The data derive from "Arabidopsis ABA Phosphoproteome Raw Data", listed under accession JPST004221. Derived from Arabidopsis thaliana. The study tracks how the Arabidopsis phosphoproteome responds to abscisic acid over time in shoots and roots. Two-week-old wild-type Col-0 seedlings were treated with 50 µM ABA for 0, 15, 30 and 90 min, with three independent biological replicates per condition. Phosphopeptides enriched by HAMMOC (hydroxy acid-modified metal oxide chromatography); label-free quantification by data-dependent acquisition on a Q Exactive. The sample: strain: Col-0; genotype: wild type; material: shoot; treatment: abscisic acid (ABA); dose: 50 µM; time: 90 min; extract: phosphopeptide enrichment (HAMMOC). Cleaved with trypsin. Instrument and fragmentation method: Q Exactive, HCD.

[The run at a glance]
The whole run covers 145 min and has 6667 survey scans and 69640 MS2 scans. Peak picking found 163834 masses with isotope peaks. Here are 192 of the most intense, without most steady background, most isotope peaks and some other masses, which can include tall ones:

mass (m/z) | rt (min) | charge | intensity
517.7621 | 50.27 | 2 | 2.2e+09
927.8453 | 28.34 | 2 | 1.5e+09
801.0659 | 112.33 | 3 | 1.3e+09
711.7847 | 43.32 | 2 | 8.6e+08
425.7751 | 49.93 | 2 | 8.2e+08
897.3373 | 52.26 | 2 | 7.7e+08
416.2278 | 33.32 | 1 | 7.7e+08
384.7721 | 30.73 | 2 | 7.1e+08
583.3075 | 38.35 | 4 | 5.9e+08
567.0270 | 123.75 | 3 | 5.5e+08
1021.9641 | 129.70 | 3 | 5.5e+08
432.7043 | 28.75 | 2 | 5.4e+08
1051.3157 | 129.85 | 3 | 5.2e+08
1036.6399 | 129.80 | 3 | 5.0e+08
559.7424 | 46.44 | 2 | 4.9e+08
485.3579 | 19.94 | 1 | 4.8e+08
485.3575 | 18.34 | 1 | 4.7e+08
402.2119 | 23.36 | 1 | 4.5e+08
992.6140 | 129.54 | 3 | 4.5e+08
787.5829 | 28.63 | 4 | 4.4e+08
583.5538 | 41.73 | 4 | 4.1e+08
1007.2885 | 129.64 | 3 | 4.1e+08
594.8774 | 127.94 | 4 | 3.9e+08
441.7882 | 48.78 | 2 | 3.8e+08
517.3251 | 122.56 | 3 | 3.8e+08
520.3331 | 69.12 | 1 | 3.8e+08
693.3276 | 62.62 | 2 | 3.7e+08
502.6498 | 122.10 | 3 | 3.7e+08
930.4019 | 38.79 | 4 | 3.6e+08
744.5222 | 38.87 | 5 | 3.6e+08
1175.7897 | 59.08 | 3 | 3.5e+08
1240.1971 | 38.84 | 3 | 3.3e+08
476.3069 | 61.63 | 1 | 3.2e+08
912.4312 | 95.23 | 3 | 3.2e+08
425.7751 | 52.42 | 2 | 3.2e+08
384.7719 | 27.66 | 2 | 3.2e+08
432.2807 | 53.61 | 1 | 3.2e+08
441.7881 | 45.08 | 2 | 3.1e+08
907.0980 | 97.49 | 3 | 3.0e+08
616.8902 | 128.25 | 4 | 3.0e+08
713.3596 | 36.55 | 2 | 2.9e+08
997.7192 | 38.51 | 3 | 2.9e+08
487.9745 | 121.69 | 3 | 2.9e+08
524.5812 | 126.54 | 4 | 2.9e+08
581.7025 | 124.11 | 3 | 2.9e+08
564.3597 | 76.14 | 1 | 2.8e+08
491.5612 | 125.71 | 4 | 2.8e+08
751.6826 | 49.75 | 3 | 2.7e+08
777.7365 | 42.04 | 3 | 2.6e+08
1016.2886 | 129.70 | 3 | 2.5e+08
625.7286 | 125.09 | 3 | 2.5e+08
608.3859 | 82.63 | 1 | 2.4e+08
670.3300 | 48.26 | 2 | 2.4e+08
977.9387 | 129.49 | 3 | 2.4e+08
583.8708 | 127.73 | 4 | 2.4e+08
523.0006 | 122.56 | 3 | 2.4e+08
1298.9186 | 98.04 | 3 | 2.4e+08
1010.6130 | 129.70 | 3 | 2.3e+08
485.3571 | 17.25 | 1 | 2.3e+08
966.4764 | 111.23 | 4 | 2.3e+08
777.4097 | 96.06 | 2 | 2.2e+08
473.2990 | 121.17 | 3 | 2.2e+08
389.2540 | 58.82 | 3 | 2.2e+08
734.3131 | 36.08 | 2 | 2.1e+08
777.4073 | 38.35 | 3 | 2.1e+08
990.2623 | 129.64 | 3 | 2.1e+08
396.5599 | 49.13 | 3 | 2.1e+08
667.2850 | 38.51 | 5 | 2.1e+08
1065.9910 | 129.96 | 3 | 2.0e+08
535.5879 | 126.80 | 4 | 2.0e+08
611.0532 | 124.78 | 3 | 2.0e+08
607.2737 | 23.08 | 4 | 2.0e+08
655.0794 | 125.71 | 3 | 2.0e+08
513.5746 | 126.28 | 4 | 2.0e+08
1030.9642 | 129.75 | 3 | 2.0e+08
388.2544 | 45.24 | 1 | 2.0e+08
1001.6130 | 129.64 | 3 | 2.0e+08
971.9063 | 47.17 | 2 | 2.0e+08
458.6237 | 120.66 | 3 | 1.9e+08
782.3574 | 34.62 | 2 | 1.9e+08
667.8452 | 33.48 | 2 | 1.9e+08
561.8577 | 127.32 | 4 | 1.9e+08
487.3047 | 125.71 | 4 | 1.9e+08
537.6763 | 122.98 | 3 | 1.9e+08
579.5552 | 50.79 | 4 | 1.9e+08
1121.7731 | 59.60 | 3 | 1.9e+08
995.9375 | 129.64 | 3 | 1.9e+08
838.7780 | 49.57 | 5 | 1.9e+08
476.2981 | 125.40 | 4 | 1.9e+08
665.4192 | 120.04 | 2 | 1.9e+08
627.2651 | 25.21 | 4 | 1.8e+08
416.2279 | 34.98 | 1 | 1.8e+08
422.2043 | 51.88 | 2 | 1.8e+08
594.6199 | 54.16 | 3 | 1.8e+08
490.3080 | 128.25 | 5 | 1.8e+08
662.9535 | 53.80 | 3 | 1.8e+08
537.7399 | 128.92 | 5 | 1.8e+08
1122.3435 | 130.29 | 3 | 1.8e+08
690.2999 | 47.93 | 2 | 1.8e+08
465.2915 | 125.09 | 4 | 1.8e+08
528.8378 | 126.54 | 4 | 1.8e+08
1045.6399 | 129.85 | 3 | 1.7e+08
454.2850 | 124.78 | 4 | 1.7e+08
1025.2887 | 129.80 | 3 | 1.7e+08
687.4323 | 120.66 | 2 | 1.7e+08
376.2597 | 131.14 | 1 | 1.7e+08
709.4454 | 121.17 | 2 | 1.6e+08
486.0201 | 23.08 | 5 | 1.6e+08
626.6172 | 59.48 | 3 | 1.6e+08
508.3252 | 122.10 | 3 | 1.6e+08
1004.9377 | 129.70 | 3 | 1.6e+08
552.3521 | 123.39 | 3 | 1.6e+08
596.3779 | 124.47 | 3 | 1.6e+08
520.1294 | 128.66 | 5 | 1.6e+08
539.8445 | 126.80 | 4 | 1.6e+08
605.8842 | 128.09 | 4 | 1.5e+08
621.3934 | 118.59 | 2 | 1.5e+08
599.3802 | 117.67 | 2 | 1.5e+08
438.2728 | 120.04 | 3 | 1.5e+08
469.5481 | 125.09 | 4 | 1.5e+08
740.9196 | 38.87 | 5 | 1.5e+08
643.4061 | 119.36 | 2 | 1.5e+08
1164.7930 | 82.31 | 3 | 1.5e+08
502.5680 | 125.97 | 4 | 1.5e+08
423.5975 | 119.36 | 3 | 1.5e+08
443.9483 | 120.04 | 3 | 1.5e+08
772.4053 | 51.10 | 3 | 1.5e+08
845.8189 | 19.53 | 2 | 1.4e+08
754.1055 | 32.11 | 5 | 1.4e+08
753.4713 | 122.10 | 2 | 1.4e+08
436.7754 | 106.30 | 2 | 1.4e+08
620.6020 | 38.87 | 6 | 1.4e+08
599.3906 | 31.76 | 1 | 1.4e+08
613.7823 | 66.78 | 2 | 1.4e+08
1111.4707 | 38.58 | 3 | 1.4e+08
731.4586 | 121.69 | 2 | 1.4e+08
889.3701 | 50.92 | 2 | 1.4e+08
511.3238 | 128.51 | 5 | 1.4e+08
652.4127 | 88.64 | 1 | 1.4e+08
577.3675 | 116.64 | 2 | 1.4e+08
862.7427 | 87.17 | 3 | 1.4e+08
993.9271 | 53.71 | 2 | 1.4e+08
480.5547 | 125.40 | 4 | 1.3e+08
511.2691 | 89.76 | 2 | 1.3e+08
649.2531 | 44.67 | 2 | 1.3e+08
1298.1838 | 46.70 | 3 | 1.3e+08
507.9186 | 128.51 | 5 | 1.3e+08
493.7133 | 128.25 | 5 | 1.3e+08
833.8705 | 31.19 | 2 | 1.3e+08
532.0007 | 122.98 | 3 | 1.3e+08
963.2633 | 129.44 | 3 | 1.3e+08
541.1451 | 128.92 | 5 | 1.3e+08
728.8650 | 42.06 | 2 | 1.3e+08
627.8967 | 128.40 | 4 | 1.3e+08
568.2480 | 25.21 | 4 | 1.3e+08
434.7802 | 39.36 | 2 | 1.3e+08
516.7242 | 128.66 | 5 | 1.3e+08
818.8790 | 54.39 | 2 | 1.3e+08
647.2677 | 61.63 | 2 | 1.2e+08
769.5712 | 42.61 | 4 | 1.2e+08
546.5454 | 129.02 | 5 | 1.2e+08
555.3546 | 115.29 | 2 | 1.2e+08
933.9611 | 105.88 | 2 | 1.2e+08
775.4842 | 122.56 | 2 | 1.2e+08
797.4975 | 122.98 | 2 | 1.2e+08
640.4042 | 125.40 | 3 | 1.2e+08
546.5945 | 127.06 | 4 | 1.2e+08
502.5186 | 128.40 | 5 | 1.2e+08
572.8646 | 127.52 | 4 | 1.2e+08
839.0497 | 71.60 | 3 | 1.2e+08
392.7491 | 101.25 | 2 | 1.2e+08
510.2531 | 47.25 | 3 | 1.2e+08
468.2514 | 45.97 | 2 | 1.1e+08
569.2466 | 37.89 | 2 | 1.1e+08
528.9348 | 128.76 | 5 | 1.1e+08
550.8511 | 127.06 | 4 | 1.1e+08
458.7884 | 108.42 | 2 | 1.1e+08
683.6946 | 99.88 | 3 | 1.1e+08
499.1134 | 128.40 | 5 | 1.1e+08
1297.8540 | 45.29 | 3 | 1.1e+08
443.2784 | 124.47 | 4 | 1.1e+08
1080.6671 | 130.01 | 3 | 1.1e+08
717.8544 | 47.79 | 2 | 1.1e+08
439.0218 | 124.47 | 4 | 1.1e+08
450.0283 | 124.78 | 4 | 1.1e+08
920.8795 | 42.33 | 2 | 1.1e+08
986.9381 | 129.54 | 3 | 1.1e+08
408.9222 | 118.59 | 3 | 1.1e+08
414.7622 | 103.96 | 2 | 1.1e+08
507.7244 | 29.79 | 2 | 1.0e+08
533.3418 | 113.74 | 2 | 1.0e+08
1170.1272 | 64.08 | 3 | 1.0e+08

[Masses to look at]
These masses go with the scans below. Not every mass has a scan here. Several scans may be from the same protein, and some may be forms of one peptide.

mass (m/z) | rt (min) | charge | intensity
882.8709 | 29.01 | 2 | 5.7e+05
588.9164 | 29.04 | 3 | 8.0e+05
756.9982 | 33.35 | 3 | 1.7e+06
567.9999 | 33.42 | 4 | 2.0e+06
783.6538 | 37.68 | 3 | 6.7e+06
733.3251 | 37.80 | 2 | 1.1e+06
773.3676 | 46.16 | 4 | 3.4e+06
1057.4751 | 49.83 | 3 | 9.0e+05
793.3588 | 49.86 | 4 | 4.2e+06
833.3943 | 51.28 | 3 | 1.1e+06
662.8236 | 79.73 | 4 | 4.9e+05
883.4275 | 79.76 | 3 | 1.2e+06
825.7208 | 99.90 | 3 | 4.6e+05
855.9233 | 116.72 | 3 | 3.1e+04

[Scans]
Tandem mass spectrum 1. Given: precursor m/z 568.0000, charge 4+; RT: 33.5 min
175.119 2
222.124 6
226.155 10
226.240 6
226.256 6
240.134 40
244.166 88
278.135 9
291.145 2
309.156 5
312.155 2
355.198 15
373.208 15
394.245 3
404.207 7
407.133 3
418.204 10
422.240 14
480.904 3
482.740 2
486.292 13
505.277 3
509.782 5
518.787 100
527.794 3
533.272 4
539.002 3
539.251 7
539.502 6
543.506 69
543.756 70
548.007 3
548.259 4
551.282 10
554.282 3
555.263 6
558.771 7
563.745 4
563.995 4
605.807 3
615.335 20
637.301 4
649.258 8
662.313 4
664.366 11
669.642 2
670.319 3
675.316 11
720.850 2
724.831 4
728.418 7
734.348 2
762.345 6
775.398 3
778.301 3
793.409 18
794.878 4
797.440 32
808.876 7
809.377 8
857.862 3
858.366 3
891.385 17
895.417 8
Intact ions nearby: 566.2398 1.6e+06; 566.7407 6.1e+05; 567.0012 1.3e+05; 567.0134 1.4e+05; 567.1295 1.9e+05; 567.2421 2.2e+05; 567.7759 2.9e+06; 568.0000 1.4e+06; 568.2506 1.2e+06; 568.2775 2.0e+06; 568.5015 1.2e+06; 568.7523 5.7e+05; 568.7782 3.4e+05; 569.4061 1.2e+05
Marked peaks:
y1: 175.119
y3: 418.204
y4: 555.263
y4^2+: 278.135
y10^2+: 605.807
y10^3+: 404.207
y12^2+: 720.850
y12^3+: 480.904
b14^2+: 857.862
b12-H3PO4^2+: 724.831
b14-H3PO4^2+: 808.876
precursor-H3PO4^4+: 543.506
precursor-NH3^4+: 563.745
precursor-H3PO4^4+ isotope: 543.756
precursor-NH3^4+ isotope: 563.995
b14-H3PO4^2+ isotope: 809.377
b14^2+ isotope: 858.366
Match: FNS[Phospho]RDETEFRPSPAHNER - 0.80; FNSRDET[Phospho]EFRPSPAHNER - 0.05
Source protein: RIN4 pathogenic type III effector avirulence factor Avr cleavage site domain-containing protein (AN1_LOCUS25111, A0A654G991)

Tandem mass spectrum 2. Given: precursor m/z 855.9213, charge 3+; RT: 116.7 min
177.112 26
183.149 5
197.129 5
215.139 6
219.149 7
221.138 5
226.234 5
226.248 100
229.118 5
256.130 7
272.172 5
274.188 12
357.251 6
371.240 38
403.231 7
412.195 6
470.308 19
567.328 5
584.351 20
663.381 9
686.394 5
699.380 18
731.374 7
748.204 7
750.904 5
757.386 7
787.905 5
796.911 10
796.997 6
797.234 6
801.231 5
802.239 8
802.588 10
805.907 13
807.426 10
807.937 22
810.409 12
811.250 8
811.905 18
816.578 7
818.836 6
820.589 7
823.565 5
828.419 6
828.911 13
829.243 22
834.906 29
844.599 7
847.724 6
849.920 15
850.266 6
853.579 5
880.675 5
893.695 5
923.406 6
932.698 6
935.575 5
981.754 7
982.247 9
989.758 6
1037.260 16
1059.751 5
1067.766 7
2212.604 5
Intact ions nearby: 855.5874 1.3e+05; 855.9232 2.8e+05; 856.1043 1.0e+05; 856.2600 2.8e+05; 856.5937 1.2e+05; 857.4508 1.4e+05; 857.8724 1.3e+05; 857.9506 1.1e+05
Marked peaks: no assignments
Match: unknown

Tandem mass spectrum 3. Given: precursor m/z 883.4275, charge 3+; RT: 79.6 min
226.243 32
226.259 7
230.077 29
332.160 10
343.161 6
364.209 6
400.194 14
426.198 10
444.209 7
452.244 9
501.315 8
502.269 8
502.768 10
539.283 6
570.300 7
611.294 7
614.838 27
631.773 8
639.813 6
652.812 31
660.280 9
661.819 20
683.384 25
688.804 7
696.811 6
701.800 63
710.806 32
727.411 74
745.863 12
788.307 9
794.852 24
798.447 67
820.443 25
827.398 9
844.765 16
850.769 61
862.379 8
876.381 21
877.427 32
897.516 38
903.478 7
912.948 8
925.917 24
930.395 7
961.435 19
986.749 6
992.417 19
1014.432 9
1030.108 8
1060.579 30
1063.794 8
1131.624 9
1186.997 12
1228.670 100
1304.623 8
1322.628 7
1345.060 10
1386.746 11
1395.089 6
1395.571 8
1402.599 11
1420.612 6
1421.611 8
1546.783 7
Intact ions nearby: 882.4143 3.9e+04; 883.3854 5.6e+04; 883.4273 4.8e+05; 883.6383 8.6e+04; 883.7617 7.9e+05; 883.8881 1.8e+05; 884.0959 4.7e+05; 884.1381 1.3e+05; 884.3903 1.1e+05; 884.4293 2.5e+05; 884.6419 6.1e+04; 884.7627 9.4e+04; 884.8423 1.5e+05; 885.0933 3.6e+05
Marked peaks:
y4: 501.315
y6: 727.411
y6^2+: 364.209
y7: 798.447
y8: 897.516
y9: 1060.579
y10: 1131.624
y11: 1228.670
y11^2+: 614.838
y13: 1386.746
b3: 400.194
b5: 570.300
b6: 683.384
b7: 820.443
b10^2+: 631.773
b11^2+: 660.280
b12: 1420.612
b12^2+: 710.806
b14^2+: 794.852
b15^2+: 876.381
b16^2+: 925.917
b17^2+: 961.435
b8-H3PO4: 903.478
b8-H3PO4^2+: 452.244
b9-H3PO4^2+: 502.768
b11-H3PO4^2+: 611.294
b12-H3PO4: 1322.628
b12-H2O: 1402.599
b12-H3PO4^2+: 661.819
b12-H2O^2+: 701.800
b14-H3PO4^2+: 745.863
b15-H3PO4^2+: 827.398
precursor-H3PO4^3+: 850.769
precursor-H2O^3+: 877.427
internal-PAY: 332.160
internal-PAYVA: 502.269
b12 isotope: 1421.611
Match: RQDGLLHT[Phospho]TC[Carbamidomethyl]GTPAYVAPEVINR - 0.95
Source protein: CBL-interacting serine/threonine-protein kinase 2 (CIPK2, Q9LYQ8) (or a close relative)

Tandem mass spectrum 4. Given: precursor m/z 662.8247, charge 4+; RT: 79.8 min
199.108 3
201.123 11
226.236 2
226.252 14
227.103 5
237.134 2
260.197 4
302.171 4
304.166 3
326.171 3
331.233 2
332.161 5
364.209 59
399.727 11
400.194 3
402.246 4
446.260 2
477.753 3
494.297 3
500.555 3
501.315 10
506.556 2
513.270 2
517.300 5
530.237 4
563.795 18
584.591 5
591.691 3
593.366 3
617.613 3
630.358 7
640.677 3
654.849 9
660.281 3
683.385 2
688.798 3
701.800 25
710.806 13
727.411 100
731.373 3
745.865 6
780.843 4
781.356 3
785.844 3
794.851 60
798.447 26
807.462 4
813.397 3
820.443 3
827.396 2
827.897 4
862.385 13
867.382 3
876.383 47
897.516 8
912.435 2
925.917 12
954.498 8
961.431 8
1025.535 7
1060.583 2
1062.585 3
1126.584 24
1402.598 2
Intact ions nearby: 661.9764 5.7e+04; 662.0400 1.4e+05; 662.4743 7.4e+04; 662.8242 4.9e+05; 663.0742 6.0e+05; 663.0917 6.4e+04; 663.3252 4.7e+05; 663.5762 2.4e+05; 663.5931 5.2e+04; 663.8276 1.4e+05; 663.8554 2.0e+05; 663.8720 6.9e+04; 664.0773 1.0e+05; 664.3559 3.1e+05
The same neutral mass as scan 3, in a different charge state and at about the same time. Shared peaks include that scan's b16^2+, b17^2+, y4, y6, y6^2+, y7, y8 and y9.
Marked peaks:
y3: 402.246
y4: 501.315
y5: 630.358
y6: 727.411
y6^2+: 364.209
y7: 798.447
y7^2+: 399.727
y8: 897.516
y9: 1060.583
b3: 400.194
b6: 683.385
b7: 820.443
b11^2+: 660.281
b12^2+: 710.806
b13^3+: 506.556
b14^2+: 794.851
b14^3+: 530.237
b15^2+: 876.383
b15^3+: 584.591
b16^2+: 925.917
b16^3+: 617.613
b17^2+: 961.431
b12-H2O: 1402.598
b12-H2O^2+: 701.800
b14-H3PO4^2+: 745.865
b14-H2O^2+: 785.844
b15-H3PO4^2+: 827.396
b15-H2O^2+: 867.382
internal-TP: 199.108
internal-PE: 227.103
internal-PEV: 326.171
internal-PAY: 332.161
b15-H3PO4^2+ isotope: 827.897
Match: RQDGLLHT[Phospho]TC[Carbamidomethyl]GTPAYVAPEVINR - 0.50; RQDGLLHTT[Phospho]C[Carbamidomethyl]GTPAYVAPEVINR - 0.35; RQDGLLHTTC[Carbamidomethyl]GT[Phospho]PAYVAPEVINR - 0.10
Source protein: CBL-interacting serine/threonine-protein kinase 2 (CIPK2, Q9LYQ8) (or a close relative)

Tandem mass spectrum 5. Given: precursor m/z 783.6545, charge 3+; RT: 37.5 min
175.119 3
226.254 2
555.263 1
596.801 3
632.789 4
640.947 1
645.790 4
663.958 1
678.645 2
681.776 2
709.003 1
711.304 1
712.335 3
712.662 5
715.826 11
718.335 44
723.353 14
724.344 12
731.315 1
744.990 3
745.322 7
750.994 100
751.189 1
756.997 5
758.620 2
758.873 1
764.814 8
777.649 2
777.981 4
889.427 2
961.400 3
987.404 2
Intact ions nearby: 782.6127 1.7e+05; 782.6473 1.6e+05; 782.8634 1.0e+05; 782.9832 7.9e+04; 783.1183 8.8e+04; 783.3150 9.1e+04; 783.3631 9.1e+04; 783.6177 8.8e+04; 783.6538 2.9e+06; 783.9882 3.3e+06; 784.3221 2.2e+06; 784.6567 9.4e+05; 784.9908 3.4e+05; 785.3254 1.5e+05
Marked peaks:
y1: 175.119
y4: 555.263
y6: 723.353
y8: 987.404
y10^2+: 645.790
y15^3+: 640.947
b10^2+: 681.776
y8-H3PO4: 889.427
y10-H3PO4^2+: 596.801
b6-H3PO4: 731.315
b8-H3PO4: 961.400
b10-H3PO4^2+: 632.789
b12-H3PO4^2+: 764.814
precursor-H3PO4^3+: 750.994
precursor-H2O^3+: 777.649
precursor-NH3^3+: 777.981
Match: FNS[Phospho]RDETEFRPS[Phospho]PAHNER - 0.85; FNSRDET[Phospho]EFRPS[Phospho]PAHNER - 0.05
Source protein: RIN4 pathogenic type III effector avirulence factor Avr cleavage site domain-containing protein (AN1_LOCUS25111, A0A654G991)

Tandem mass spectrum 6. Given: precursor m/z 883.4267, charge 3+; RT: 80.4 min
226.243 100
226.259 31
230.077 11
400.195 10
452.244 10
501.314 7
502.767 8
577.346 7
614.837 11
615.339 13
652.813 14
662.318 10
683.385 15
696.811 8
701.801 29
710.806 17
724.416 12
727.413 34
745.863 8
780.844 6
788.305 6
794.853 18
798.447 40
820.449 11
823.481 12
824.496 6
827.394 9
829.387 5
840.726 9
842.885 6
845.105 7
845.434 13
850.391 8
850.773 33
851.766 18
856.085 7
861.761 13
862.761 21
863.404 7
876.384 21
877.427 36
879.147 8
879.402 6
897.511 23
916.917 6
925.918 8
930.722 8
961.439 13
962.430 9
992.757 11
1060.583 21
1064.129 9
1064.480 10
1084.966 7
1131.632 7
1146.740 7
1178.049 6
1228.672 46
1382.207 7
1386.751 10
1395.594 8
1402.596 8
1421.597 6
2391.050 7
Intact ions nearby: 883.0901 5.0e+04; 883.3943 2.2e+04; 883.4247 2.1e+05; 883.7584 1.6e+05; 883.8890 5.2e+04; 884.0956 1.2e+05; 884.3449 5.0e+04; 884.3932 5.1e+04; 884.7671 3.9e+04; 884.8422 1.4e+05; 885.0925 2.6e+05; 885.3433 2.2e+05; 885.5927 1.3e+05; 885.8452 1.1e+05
Same precursor as scan 3. The peaks in common include that scan's y4, y6, y7, y8, y9, y11, y11^2+ and y13.
Marked peaks:
y4: 501.314
y6: 727.413
y7: 798.447
y8: 897.511
y9: 1060.583
y11: 1228.672
y11^2+: 614.837
y13: 1386.751
b3: 400.195
b6: 683.385
b7: 820.449
b12^2+: 710.806
b14^2+: 794.853
b15^2+: 876.384
b16^2+: 925.918
b17^2+: 961.439
b8-H3PO4^2+: 452.244
b9-H3PO4^2+: 502.767
b12-H2O: 1402.596
b12-H2O^2+: 701.801
b14-H3PO4^2+: 745.863
b15-H3PO4^2+: 827.394
b16-H2O^2+: 916.917
precursor-H3PO4^3+: 850.773
precursor-H2O^3+: 877.427
y11^2+ isotope: 615.339
Match: RQDGLLHT[Phospho]TC[Carbamidomethyl]GTPAYVAPEVINR - 0.95; RQDGLLHTT[Phospho]C[Carbamidomethyl]GTPAYVAPEVINR - 0.05
Source protein: CBL-interacting serine/threonine-protein kinase 2 (CIPK2, Q9LYQ8) (or a close relative)

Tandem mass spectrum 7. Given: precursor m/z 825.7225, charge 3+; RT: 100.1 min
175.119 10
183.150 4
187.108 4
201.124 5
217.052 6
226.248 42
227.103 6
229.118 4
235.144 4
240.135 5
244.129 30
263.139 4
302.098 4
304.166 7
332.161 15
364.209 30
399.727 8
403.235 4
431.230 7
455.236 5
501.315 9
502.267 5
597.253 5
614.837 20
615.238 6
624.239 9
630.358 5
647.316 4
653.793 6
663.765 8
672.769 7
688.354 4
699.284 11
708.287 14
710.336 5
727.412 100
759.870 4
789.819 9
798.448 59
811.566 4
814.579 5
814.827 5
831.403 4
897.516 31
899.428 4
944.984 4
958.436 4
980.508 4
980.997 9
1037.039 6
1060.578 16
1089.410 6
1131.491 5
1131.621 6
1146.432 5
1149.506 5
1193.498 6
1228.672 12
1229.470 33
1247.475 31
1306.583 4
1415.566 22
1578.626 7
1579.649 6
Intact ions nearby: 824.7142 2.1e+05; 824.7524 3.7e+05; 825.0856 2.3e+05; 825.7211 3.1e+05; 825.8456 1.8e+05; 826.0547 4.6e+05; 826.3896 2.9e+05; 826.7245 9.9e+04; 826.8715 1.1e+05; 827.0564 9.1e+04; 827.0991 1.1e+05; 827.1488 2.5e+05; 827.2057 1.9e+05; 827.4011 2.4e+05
Against scan 6, this peptide measures about 173.11 Da lighter. Shared peaks include that scan's y4, y6, y7, y8, y9, y11 and y11^2+. Moved by the same mass, divided by the ion's charge: that scan's b12^2+ to 624.239 (b11^2+ here), b14^2+ to 708.287 (b13^2+ here), b15^2+ to 789.819 (b14^2+ here).
Marked peaks:
y1: 175.119
y4: 501.315
y5: 630.358
y6: 727.412
y6^2+: 364.209
y7: 798.448
y7^2+: 399.727
y8: 897.516
y9: 1060.578
y10: 1131.621
y11: 1228.672
y11^2+: 614.837
b6: 647.316
b9: 1089.410
b10: 1146.432
b11: 1247.475
b11^2+: 624.239
b12^2+: 672.769
b13: 1415.566
b13^2+: 708.287
b14: 1578.626
b14^2+: 789.819
b8-H3PO4: 831.403
b11-H3PO4: 1149.506
b11-H2O: 1229.470
b11-H2O^2+: 615.238
b12-H2O^2+: 663.765
b13-H2O^2+: 699.284
internal-EV-CO: 201.124
internal-PE: 227.103
internal-EV: 229.118
internal-YV-CO: 235.144
internal-YV: 263.139
internal-PAY: 332.161
internal-PAYV: 431.230
internal-PAYVA: 502.267
Match: [Gln->pyro-Glu]-QDGLLHT[Phospho]TC[Carbamidomethyl]GTPAYVAPEVINR - 0.65; [Gln->pyro-Glu]-QDGLLHTT[Phospho]C[Carbamidomethyl]GTPAYVAPEVINR - 0.30
Source protein: CBL-interacting serine/threonine-protein kinase 2 (CIPK2, Q9LYQ8) (or a close relative)

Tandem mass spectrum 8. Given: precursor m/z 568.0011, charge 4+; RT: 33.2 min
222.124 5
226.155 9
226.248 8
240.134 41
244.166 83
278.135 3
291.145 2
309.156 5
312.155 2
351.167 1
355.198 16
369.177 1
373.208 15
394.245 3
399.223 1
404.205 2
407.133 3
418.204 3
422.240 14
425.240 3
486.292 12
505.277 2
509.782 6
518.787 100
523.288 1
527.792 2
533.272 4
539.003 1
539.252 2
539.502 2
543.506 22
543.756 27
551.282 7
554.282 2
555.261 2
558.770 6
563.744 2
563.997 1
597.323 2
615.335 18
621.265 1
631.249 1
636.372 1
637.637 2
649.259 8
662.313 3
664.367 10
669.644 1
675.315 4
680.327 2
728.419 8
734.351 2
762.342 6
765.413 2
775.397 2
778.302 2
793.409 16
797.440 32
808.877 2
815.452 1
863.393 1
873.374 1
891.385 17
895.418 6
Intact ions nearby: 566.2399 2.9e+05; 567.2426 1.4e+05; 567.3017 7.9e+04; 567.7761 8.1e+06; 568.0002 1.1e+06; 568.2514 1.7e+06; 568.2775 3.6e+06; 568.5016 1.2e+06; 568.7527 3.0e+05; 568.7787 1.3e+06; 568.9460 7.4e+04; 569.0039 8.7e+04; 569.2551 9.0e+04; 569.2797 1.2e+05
Marked peaks:
y3: 418.204
y4: 555.261
y4^2+: 278.135
b9^2+: 563.744
b14-H3PO4^2+: 808.877
precursor-H3PO4^4+: 543.506
precursor-H3PO4^4+ isotope: 543.756
Match: FNSRDETEFRPS[Phospho]PAHNER - 0.45; FNS[Phospho]RDETEFRPSPAHNER - 0.10; FNSRDET[Phospho]EFRPSPAHNER - 0.05
Source protein: RIN4 pathogenic type III effector avirulence factor Avr cleavage site domain-containing protein (AN1_LOCUS25111, A0A654G991), if the peptide is right

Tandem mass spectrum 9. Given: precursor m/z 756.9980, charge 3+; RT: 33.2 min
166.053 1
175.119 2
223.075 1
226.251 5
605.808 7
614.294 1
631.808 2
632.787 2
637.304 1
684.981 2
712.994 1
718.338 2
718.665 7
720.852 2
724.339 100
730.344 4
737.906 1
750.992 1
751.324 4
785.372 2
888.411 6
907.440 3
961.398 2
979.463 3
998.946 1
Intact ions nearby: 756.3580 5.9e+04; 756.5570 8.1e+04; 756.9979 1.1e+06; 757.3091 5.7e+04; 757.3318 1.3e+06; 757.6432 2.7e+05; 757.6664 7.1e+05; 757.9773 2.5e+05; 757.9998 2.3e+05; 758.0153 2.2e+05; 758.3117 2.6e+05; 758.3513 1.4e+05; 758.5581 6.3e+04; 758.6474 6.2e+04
Relative to scan 5, the neutral mass is about 79.97 Da lighter. Recurring here: that scan's y1. Shifted by that mass, divided by the ion's charge: that scan's y8 to 907.440, y10^2+ to 605.808, y15^3+ to 614.294.
Marked peaks:
y1: 175.119
y8: 907.440
y10^2+: 605.808
y12^2+: 720.852
y13^2+: 785.372
y15^3+: 614.294
b8-H3PO4: 961.398
b10-H3PO4^2+: 632.787
b17-H3PO4^2+: 998.946
precursor-H3PO4^3+: 724.339
precursor-H2O^3+: 750.992
precursor-NH3^3+: 751.324
Match: FNS[Phospho]RDETEFRPSPAHNER - 0.90
Source protein: RIN4 pathogenic type III effector avirulence factor Avr cleavage site domain-containing protein (AN1_LOCUS25111, A0A654G991)

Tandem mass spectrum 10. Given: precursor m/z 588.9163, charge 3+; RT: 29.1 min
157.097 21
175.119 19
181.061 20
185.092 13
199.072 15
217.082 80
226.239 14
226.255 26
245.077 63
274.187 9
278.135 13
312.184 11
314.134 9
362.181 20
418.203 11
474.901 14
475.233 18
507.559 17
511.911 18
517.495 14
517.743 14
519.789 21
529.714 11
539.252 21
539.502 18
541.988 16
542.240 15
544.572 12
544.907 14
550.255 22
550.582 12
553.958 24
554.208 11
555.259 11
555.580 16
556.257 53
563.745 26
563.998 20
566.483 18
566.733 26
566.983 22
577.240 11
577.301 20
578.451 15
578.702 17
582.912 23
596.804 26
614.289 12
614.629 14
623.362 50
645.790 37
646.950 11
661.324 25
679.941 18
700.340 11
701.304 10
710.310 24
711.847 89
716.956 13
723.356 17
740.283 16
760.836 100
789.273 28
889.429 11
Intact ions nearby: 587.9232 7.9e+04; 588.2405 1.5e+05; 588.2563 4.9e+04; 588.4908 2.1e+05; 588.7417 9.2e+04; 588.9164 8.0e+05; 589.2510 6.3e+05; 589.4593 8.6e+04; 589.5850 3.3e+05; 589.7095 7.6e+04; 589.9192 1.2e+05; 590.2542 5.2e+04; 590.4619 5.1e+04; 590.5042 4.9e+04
Compared with scan 5, the neutral mass is about 584.21 Da lighter. Recurring here: scan 5's y1, y4, y6 and y10^2+.
Marked peaks:
y1: 175.119
y3: 418.203
y4: 555.259
y4^2+: 278.135
y6: 723.356
y6^2+: 362.181
y10^2+: 645.790
y11^2+: 710.310
y12^2+: 760.836
y12^3+: 507.559
b2: 245.077
y8-H3PO4: 889.429
y9-NH3^2+: 563.745
y10-H3PO4^2+: 596.804
y11-H3PO4^2+: 661.324
y11-H2O^2+: 701.304
y12-H3PO4^2+: 711.847
a2: 217.082
precursor-H3PO4^3+: 556.257
precursor-H2O^3+: 582.912
Match: DETEFRPS[Phospho]PAHNER - 0.99
Source protein: RIN4 pathogenic type III effector avirulence factor Avr cleavage site domain-containing protein (AN1_LOCUS25111, A0A654G991)

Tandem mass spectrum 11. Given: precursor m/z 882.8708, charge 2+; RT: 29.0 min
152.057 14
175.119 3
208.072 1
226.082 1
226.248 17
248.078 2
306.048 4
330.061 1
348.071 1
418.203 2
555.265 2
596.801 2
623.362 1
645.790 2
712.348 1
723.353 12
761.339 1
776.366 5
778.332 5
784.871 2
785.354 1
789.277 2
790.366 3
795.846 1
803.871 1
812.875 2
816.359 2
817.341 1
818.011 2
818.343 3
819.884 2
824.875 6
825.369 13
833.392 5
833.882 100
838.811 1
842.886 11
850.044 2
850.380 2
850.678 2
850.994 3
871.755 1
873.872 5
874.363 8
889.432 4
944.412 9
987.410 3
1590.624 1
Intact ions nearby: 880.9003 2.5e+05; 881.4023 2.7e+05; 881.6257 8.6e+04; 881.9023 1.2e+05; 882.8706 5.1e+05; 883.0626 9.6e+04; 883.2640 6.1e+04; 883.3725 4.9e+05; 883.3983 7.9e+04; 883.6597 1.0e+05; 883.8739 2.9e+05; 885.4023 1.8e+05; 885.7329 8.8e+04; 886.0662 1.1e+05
The same neutral mass as scan 10, in a different charge state and at about the same time. Recurring here: that scan's y1, y3, y4, y6 and y10^2+.
Marked peaks:
y1: 175.119
y3: 418.203
y4: 555.265
y6: 723.353
y8: 987.410
y10^2+: 645.790
y13^2+: 825.369
b6: 778.332
b13: 1590.624
y8-H3PO4: 889.432
y10-H3PO4^2+: 596.801
y13-H3PO4^2+: 776.366
y13-H2O^2+: 816.359
b8-H3PO4: 944.412
precursor-H3PO4^2+: 833.882
precursor-H2O^2+: 873.872
precursor-NH3^2+: 874.363
Match: DETEFRPS[Phospho]PAHNER - 0.99
Source protein: RIN4 pathogenic type III effector avirulence factor Avr cleavage site domain-containing protein (AN1_LOCUS25111, A0A654G991)

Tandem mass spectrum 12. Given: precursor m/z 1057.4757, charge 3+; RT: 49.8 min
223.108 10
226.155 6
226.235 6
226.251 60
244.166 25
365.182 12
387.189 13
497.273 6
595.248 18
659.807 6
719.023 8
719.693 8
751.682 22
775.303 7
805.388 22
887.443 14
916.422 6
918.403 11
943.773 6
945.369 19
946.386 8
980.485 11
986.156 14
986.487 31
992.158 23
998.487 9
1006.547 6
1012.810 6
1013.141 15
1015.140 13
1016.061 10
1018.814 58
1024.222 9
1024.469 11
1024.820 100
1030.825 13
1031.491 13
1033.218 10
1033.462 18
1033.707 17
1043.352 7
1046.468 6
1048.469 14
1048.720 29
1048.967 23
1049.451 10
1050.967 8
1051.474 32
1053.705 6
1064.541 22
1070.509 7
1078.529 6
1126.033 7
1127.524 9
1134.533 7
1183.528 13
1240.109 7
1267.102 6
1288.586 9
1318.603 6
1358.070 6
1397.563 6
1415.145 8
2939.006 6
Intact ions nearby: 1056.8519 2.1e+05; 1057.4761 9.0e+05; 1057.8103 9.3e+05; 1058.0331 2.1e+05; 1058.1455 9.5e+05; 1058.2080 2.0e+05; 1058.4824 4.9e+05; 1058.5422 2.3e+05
Marked peaks:
y2: 244.166
y5: 595.248
y7: 805.388
y9: 1070.509
y15^2+: 887.443
y18^2+: 1064.541
y21^2+: 1267.102
b7: 775.303
b9: 1043.352
b12: 1397.563
b16^2+: 918.403
b18^2+: 1050.967
b20^2+: 1183.528
b22^2+: 1288.586
y2-H2O: 226.155
y5-H3PO4: 497.273
y8-NH3: 916.422
y11-NH3: 1318.603
y11-NH3^2+: 659.807
b9-H3PO4: 945.369
b20-H3PO4^2+: 1134.533
b25-H3PO4^2+: 1415.145
a2: 223.108
precursor-H3PO4^3+: 1024.820
precursor-H2O^3+: 1051.474
Match: SYNGTDHST[Phospho]PTRPIIDQHHQPLPSS[Phospho]PK - 0.50; SYNGTDHS[Phospho]TPTRPIIDQHHQPLPSS[Phospho]PK - 0.30
Source protein: RIN4 pathogenic type III effector avirulence factor Avr cleavage site domain-containing protein (AN1_LOCUS25111, A0A654G991)

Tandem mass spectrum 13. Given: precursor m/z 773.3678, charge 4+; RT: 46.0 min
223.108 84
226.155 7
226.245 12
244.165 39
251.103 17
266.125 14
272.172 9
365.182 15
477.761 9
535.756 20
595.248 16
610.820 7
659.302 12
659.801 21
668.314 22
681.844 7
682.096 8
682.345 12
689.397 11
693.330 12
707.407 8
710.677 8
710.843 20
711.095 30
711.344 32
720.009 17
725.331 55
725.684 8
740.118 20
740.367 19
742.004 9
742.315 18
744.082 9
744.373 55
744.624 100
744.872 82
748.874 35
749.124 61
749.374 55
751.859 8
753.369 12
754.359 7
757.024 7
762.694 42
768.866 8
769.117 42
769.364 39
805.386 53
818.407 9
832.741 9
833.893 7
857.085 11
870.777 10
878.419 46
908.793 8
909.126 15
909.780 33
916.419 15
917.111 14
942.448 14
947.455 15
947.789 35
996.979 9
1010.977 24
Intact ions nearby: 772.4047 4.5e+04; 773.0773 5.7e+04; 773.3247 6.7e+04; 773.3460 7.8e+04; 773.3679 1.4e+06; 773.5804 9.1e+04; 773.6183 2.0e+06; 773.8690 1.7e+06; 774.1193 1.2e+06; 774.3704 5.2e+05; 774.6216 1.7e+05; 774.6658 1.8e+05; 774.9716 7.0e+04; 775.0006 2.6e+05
Marked peaks:
y2: 244.165
y5: 595.248
y7: 805.386
y9^2+: 535.756
y11^2+: 668.314
y21^3+: 818.407
y25^3+: 947.455
y25^4+: 710.843
b2: 251.103
b16^2+: 878.419
b17^2+: 942.448
b18^2+: 1010.977
b19^3+: 720.009
b20^3+: 762.694
b22^3+: 832.741
y2-H2O: 226.155
y7-H3PO4: 707.407
y8-NH3: 916.419
y11-NH3^2+: 659.801
a2: 223.108
precursor-H3PO4^4+: 748.874
precursor-H2O^4+: 768.866
precursor-NH3^4+: 769.117
y25^4+ isotope: 711.095
y25^4+ 2nd isotope: 711.344
precursor-H3PO4^4+ isotope: 749.124
precursor-H3PO4^4+ 2nd isotope: 749.374
precursor-NH3^4+ isotope: 769.364
y25^3+ isotope: 947.789
Match: SYNGTDHSTPTRPIIDQHHQPLPSS[Phospho]PK - 0.75; SYNGTDHSTPTRPIIDQHHQPLPS[Phospho]SPK - 0.15
Source protein: RIN4 pathogenic type III effector avirulence factor Avr cleavage site domain-containing protein (AN1_LOCUS25111, A0A654G991)

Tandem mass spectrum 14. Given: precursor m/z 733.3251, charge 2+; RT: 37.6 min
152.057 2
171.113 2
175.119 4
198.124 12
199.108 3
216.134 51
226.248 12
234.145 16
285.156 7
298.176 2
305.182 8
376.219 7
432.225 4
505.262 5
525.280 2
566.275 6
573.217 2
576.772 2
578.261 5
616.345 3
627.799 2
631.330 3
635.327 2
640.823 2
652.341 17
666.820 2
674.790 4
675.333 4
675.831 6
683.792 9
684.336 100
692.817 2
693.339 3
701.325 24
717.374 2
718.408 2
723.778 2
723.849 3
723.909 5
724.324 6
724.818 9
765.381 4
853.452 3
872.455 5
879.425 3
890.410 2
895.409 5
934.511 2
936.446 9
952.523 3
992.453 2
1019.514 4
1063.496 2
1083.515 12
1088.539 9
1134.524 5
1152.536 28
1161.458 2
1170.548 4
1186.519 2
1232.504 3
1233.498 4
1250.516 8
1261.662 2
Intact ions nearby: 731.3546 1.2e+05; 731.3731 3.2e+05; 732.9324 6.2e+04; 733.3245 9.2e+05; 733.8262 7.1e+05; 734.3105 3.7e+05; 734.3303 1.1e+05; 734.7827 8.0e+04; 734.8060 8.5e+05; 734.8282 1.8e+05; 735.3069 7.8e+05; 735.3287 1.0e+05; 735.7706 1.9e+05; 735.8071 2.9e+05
Marked peaks:
y2: 234.145
y3: 305.182
y4: 376.219
y5: 505.262
y7: 765.381
y8: 879.425
y9: 936.446
y10: 1083.515
y11: 1250.516
b2: 216.134
b10: 1161.458
b11: 1232.504
y10-CH4SO: 1019.514
y11-H3PO4: 1152.536
y11-CH4SO: 1186.519
y11-NH3: 1233.498
y11-H3PO4^2+: 576.772
y12-H3PO4^2+: 640.823
b2-H2O: 198.124
b2-NH3: 199.108
b3-H3PO4: 285.156
b4-H3PO4: 432.225
b9-H3PO4: 992.453
b10-H3PO4: 1063.496
b11-H3PO4: 1134.524
precursor-H3PO4^2+: 684.336
precursor-CH4SO^2+: 701.325
precursor-H2O^2+: 724.324
precursor-NH3^2+: 724.818
Match: SKS[Phospho]FGNLM[Oxidation]EAASK - 0.99
Source protein: Protein OXIDATIVE STRESS 3 LIKE 6 (O3L6, Q945P6)

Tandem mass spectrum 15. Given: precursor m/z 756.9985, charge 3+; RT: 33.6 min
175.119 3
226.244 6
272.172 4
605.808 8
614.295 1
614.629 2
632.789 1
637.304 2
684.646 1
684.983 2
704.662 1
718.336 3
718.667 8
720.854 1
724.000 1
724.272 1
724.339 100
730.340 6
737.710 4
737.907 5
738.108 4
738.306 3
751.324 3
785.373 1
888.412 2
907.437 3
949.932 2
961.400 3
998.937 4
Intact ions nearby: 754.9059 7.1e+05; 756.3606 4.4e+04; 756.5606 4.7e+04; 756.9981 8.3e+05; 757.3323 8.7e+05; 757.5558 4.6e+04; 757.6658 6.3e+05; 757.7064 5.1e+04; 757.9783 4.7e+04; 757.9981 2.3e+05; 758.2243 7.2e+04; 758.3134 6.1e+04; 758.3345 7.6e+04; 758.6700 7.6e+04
Same precursor as scan 9 and at about the same time. Recurring here: that scan's y1, y8, y10^2+, y12^2+, y13^2+ and y15^3+.
Marked peaks:
y1: 175.119
y8: 907.437
y10^2+: 605.808
y12^2+: 720.854
y13^2+: 785.373
y15^3+: 614.295
b8-H3PO4: 961.400
b10-H3PO4^2+: 632.789
precursor-H3PO4^3+: 724.339
precursor-NH3^3+: 751.324
y15^3+ isotope: 614.629
Match: FNS[Phospho]RDETEFRPSPAHNER - 0.90
Source protein: RIN4 pathogenic type III effector avirulence factor Avr cleavage site domain-containing protein (AN1_LOCUS25111, A0A654G991)

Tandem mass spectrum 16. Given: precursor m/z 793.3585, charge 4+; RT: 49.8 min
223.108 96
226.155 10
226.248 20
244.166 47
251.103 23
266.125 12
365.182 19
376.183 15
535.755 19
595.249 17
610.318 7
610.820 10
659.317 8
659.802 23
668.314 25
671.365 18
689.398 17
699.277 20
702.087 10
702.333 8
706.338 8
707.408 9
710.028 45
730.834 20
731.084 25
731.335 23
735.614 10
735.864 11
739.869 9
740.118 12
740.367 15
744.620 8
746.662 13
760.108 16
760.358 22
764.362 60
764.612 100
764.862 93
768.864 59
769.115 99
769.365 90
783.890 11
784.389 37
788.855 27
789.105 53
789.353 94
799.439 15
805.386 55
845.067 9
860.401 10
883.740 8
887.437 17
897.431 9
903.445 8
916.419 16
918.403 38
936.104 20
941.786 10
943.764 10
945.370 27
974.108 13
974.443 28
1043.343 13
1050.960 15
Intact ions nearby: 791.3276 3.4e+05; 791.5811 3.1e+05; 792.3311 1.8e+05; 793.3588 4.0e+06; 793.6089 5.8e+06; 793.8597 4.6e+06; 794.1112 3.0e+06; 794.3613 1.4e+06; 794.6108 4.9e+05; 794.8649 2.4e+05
Marked peaks:
y2: 244.166
y5: 595.249
y7: 805.386
y9^2+: 535.755
y11^2+: 668.314
y15^2+: 887.437
y18^3+: 710.028
y21^3+: 845.067
y24^3+: 936.104
y25^3+: 974.108
y25^4+: 730.834
b2: 251.103
b9: 1043.343
b12^2+: 699.277
b16^2+: 918.403
b18^2+: 1050.960
b19^3+: 746.662
b20^3+: 789.353
y2-H2O: 226.155
y7-H3PO4: 707.408
y8-NH3: 916.419
y11-NH3^2+: 659.802
b9-H3PO4: 945.370
a2: 223.108
precursor-H3PO4^4+: 768.864
precursor-H2O^4+: 788.855
precursor-NH3^4+: 789.105
internal-QH: 266.125
y25^4+ isotope: 731.084
y25^4+ 2nd isotope: 731.335
precursor-H3PO4^4+ isotope: 769.115
precursor-H3PO4^4+ 2nd isotope: 769.365
y25^3+ isotope: 974.443
Match: SYNGTDHS[Phospho]TPTRPIIDQHHQPLPSS[Phospho]PK - 0.30; SYNGTDHST[Phospho]PTRPIIDQHHQPLPSS[Phospho]PK - 0.15; SYNGT[Phospho]DHSTPTRPIIDQHHQPLPSS[Phospho]PK - 0.15; SYNGTDHS[Phospho]TPTRPIIDQHHQPLPS[Phospho]SPK - 0.05
Source protein: RIN4 pathogenic type III effector avirulence factor Avr cleavage site domain-containing protein (AN1_LOCUS25111, A0A654G991), if the peptide is right

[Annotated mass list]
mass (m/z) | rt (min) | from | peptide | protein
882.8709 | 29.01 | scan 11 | DETEFRPS[Phospho]PAHNER | RIN4 pathogenic type III effector avirulence factor Avr cleavage site domain-containing protein (A0A654G991)
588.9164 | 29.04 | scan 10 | DETEFRPS[Phospho]PAHNER | RIN4 pathogenic type III effector avirulence factor Avr cleavage site domain-containing protein (A0A654G991)
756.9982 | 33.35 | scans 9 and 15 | FNS[Phospho]RDETEFRPSPAHNER | RIN4 pathogenic type III effector avirulence factor Avr cleavage site domain-containing protein (A0A654G991)
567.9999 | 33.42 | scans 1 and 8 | FNS[Phospho]RDETEFRPSPAHNER (site uncertain) | RIN4 pathogenic type III effector avirulence factor Avr cleavage site domain-containing protein (A0A654G991)
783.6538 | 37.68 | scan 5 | FNS[Phospho]RDETEFRPS[Phospho]PAHNER (site uncertain) | RIN4 pathogenic type III effector avirulence factor Avr cleavage site domain-containing protein (A0A654G991)
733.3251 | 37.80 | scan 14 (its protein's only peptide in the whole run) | SKS[Phospho]FGNLM[Oxidation]EAASK | O3L6 (rests on one peptide)
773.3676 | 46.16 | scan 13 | SYNGTDHSTPTRPIIDQHHQPLPSS[Phospho]PK (site uncertain) | RIN4 pathogenic type III effector avirulence factor Avr cleavage site domain-containing protein (A0A654G991)
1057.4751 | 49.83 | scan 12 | SYNGTDHST[Phospho]PTRPIIDQHHQPLPSS[Phospho]PK (site uncertain) | RIN4 pathogenic type III effector avirulence factor Avr cleavage site domain-containing protein (A0A654G991)
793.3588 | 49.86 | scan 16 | SYNGTDHS[Phospho]TPTRPIIDQHHQPLPSS[Phospho]PK (only a guess) | RIN4 pathogenic type III effector avirulence factor Avr cleavage site domain-containing protein (A0A654G991), if the peptide is right
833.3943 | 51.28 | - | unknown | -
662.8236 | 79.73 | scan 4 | RQDGLLHT[Phospho]TC[Carbamidomethyl]GTPAYVAPEVINR (site uncertain) | CIPK2 (or a close relative)
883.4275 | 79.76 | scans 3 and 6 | RQDGLLHT[Phospho]TC[Carbamidomethyl]GTPAYVAPEVINR | CIPK2 (or a close relative)
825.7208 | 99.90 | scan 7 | [Gln->pyro-Glu]-QDGLLHT[Phospho]TC[Carbamidomethyl]GTPAYVAPEVINR (site uncertain) | CIPK2 (or a close relative)
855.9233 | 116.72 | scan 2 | unknown | -

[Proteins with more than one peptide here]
- Scans 1, 5, 9, 10, 11, 12, 13 and 15: 3 peptides of RIN4 pathogenic type III effector avirulence factor Avr cleavage site domain-containing protein (AN1_LOCUS25111, A0A654G991). These scans cover residues 169-186 and 277-303 of its 341 residues. Scans 8 and 16 may belong here too.
- Scans 3, 4, 6 and 7: 2 peptides of CBL-interacting serine/threonine-protein kinase 2 (CIPK2, Q9LYQ8). These scans cover residues 163-185 of its 456 residues. Each could also come from a close relative.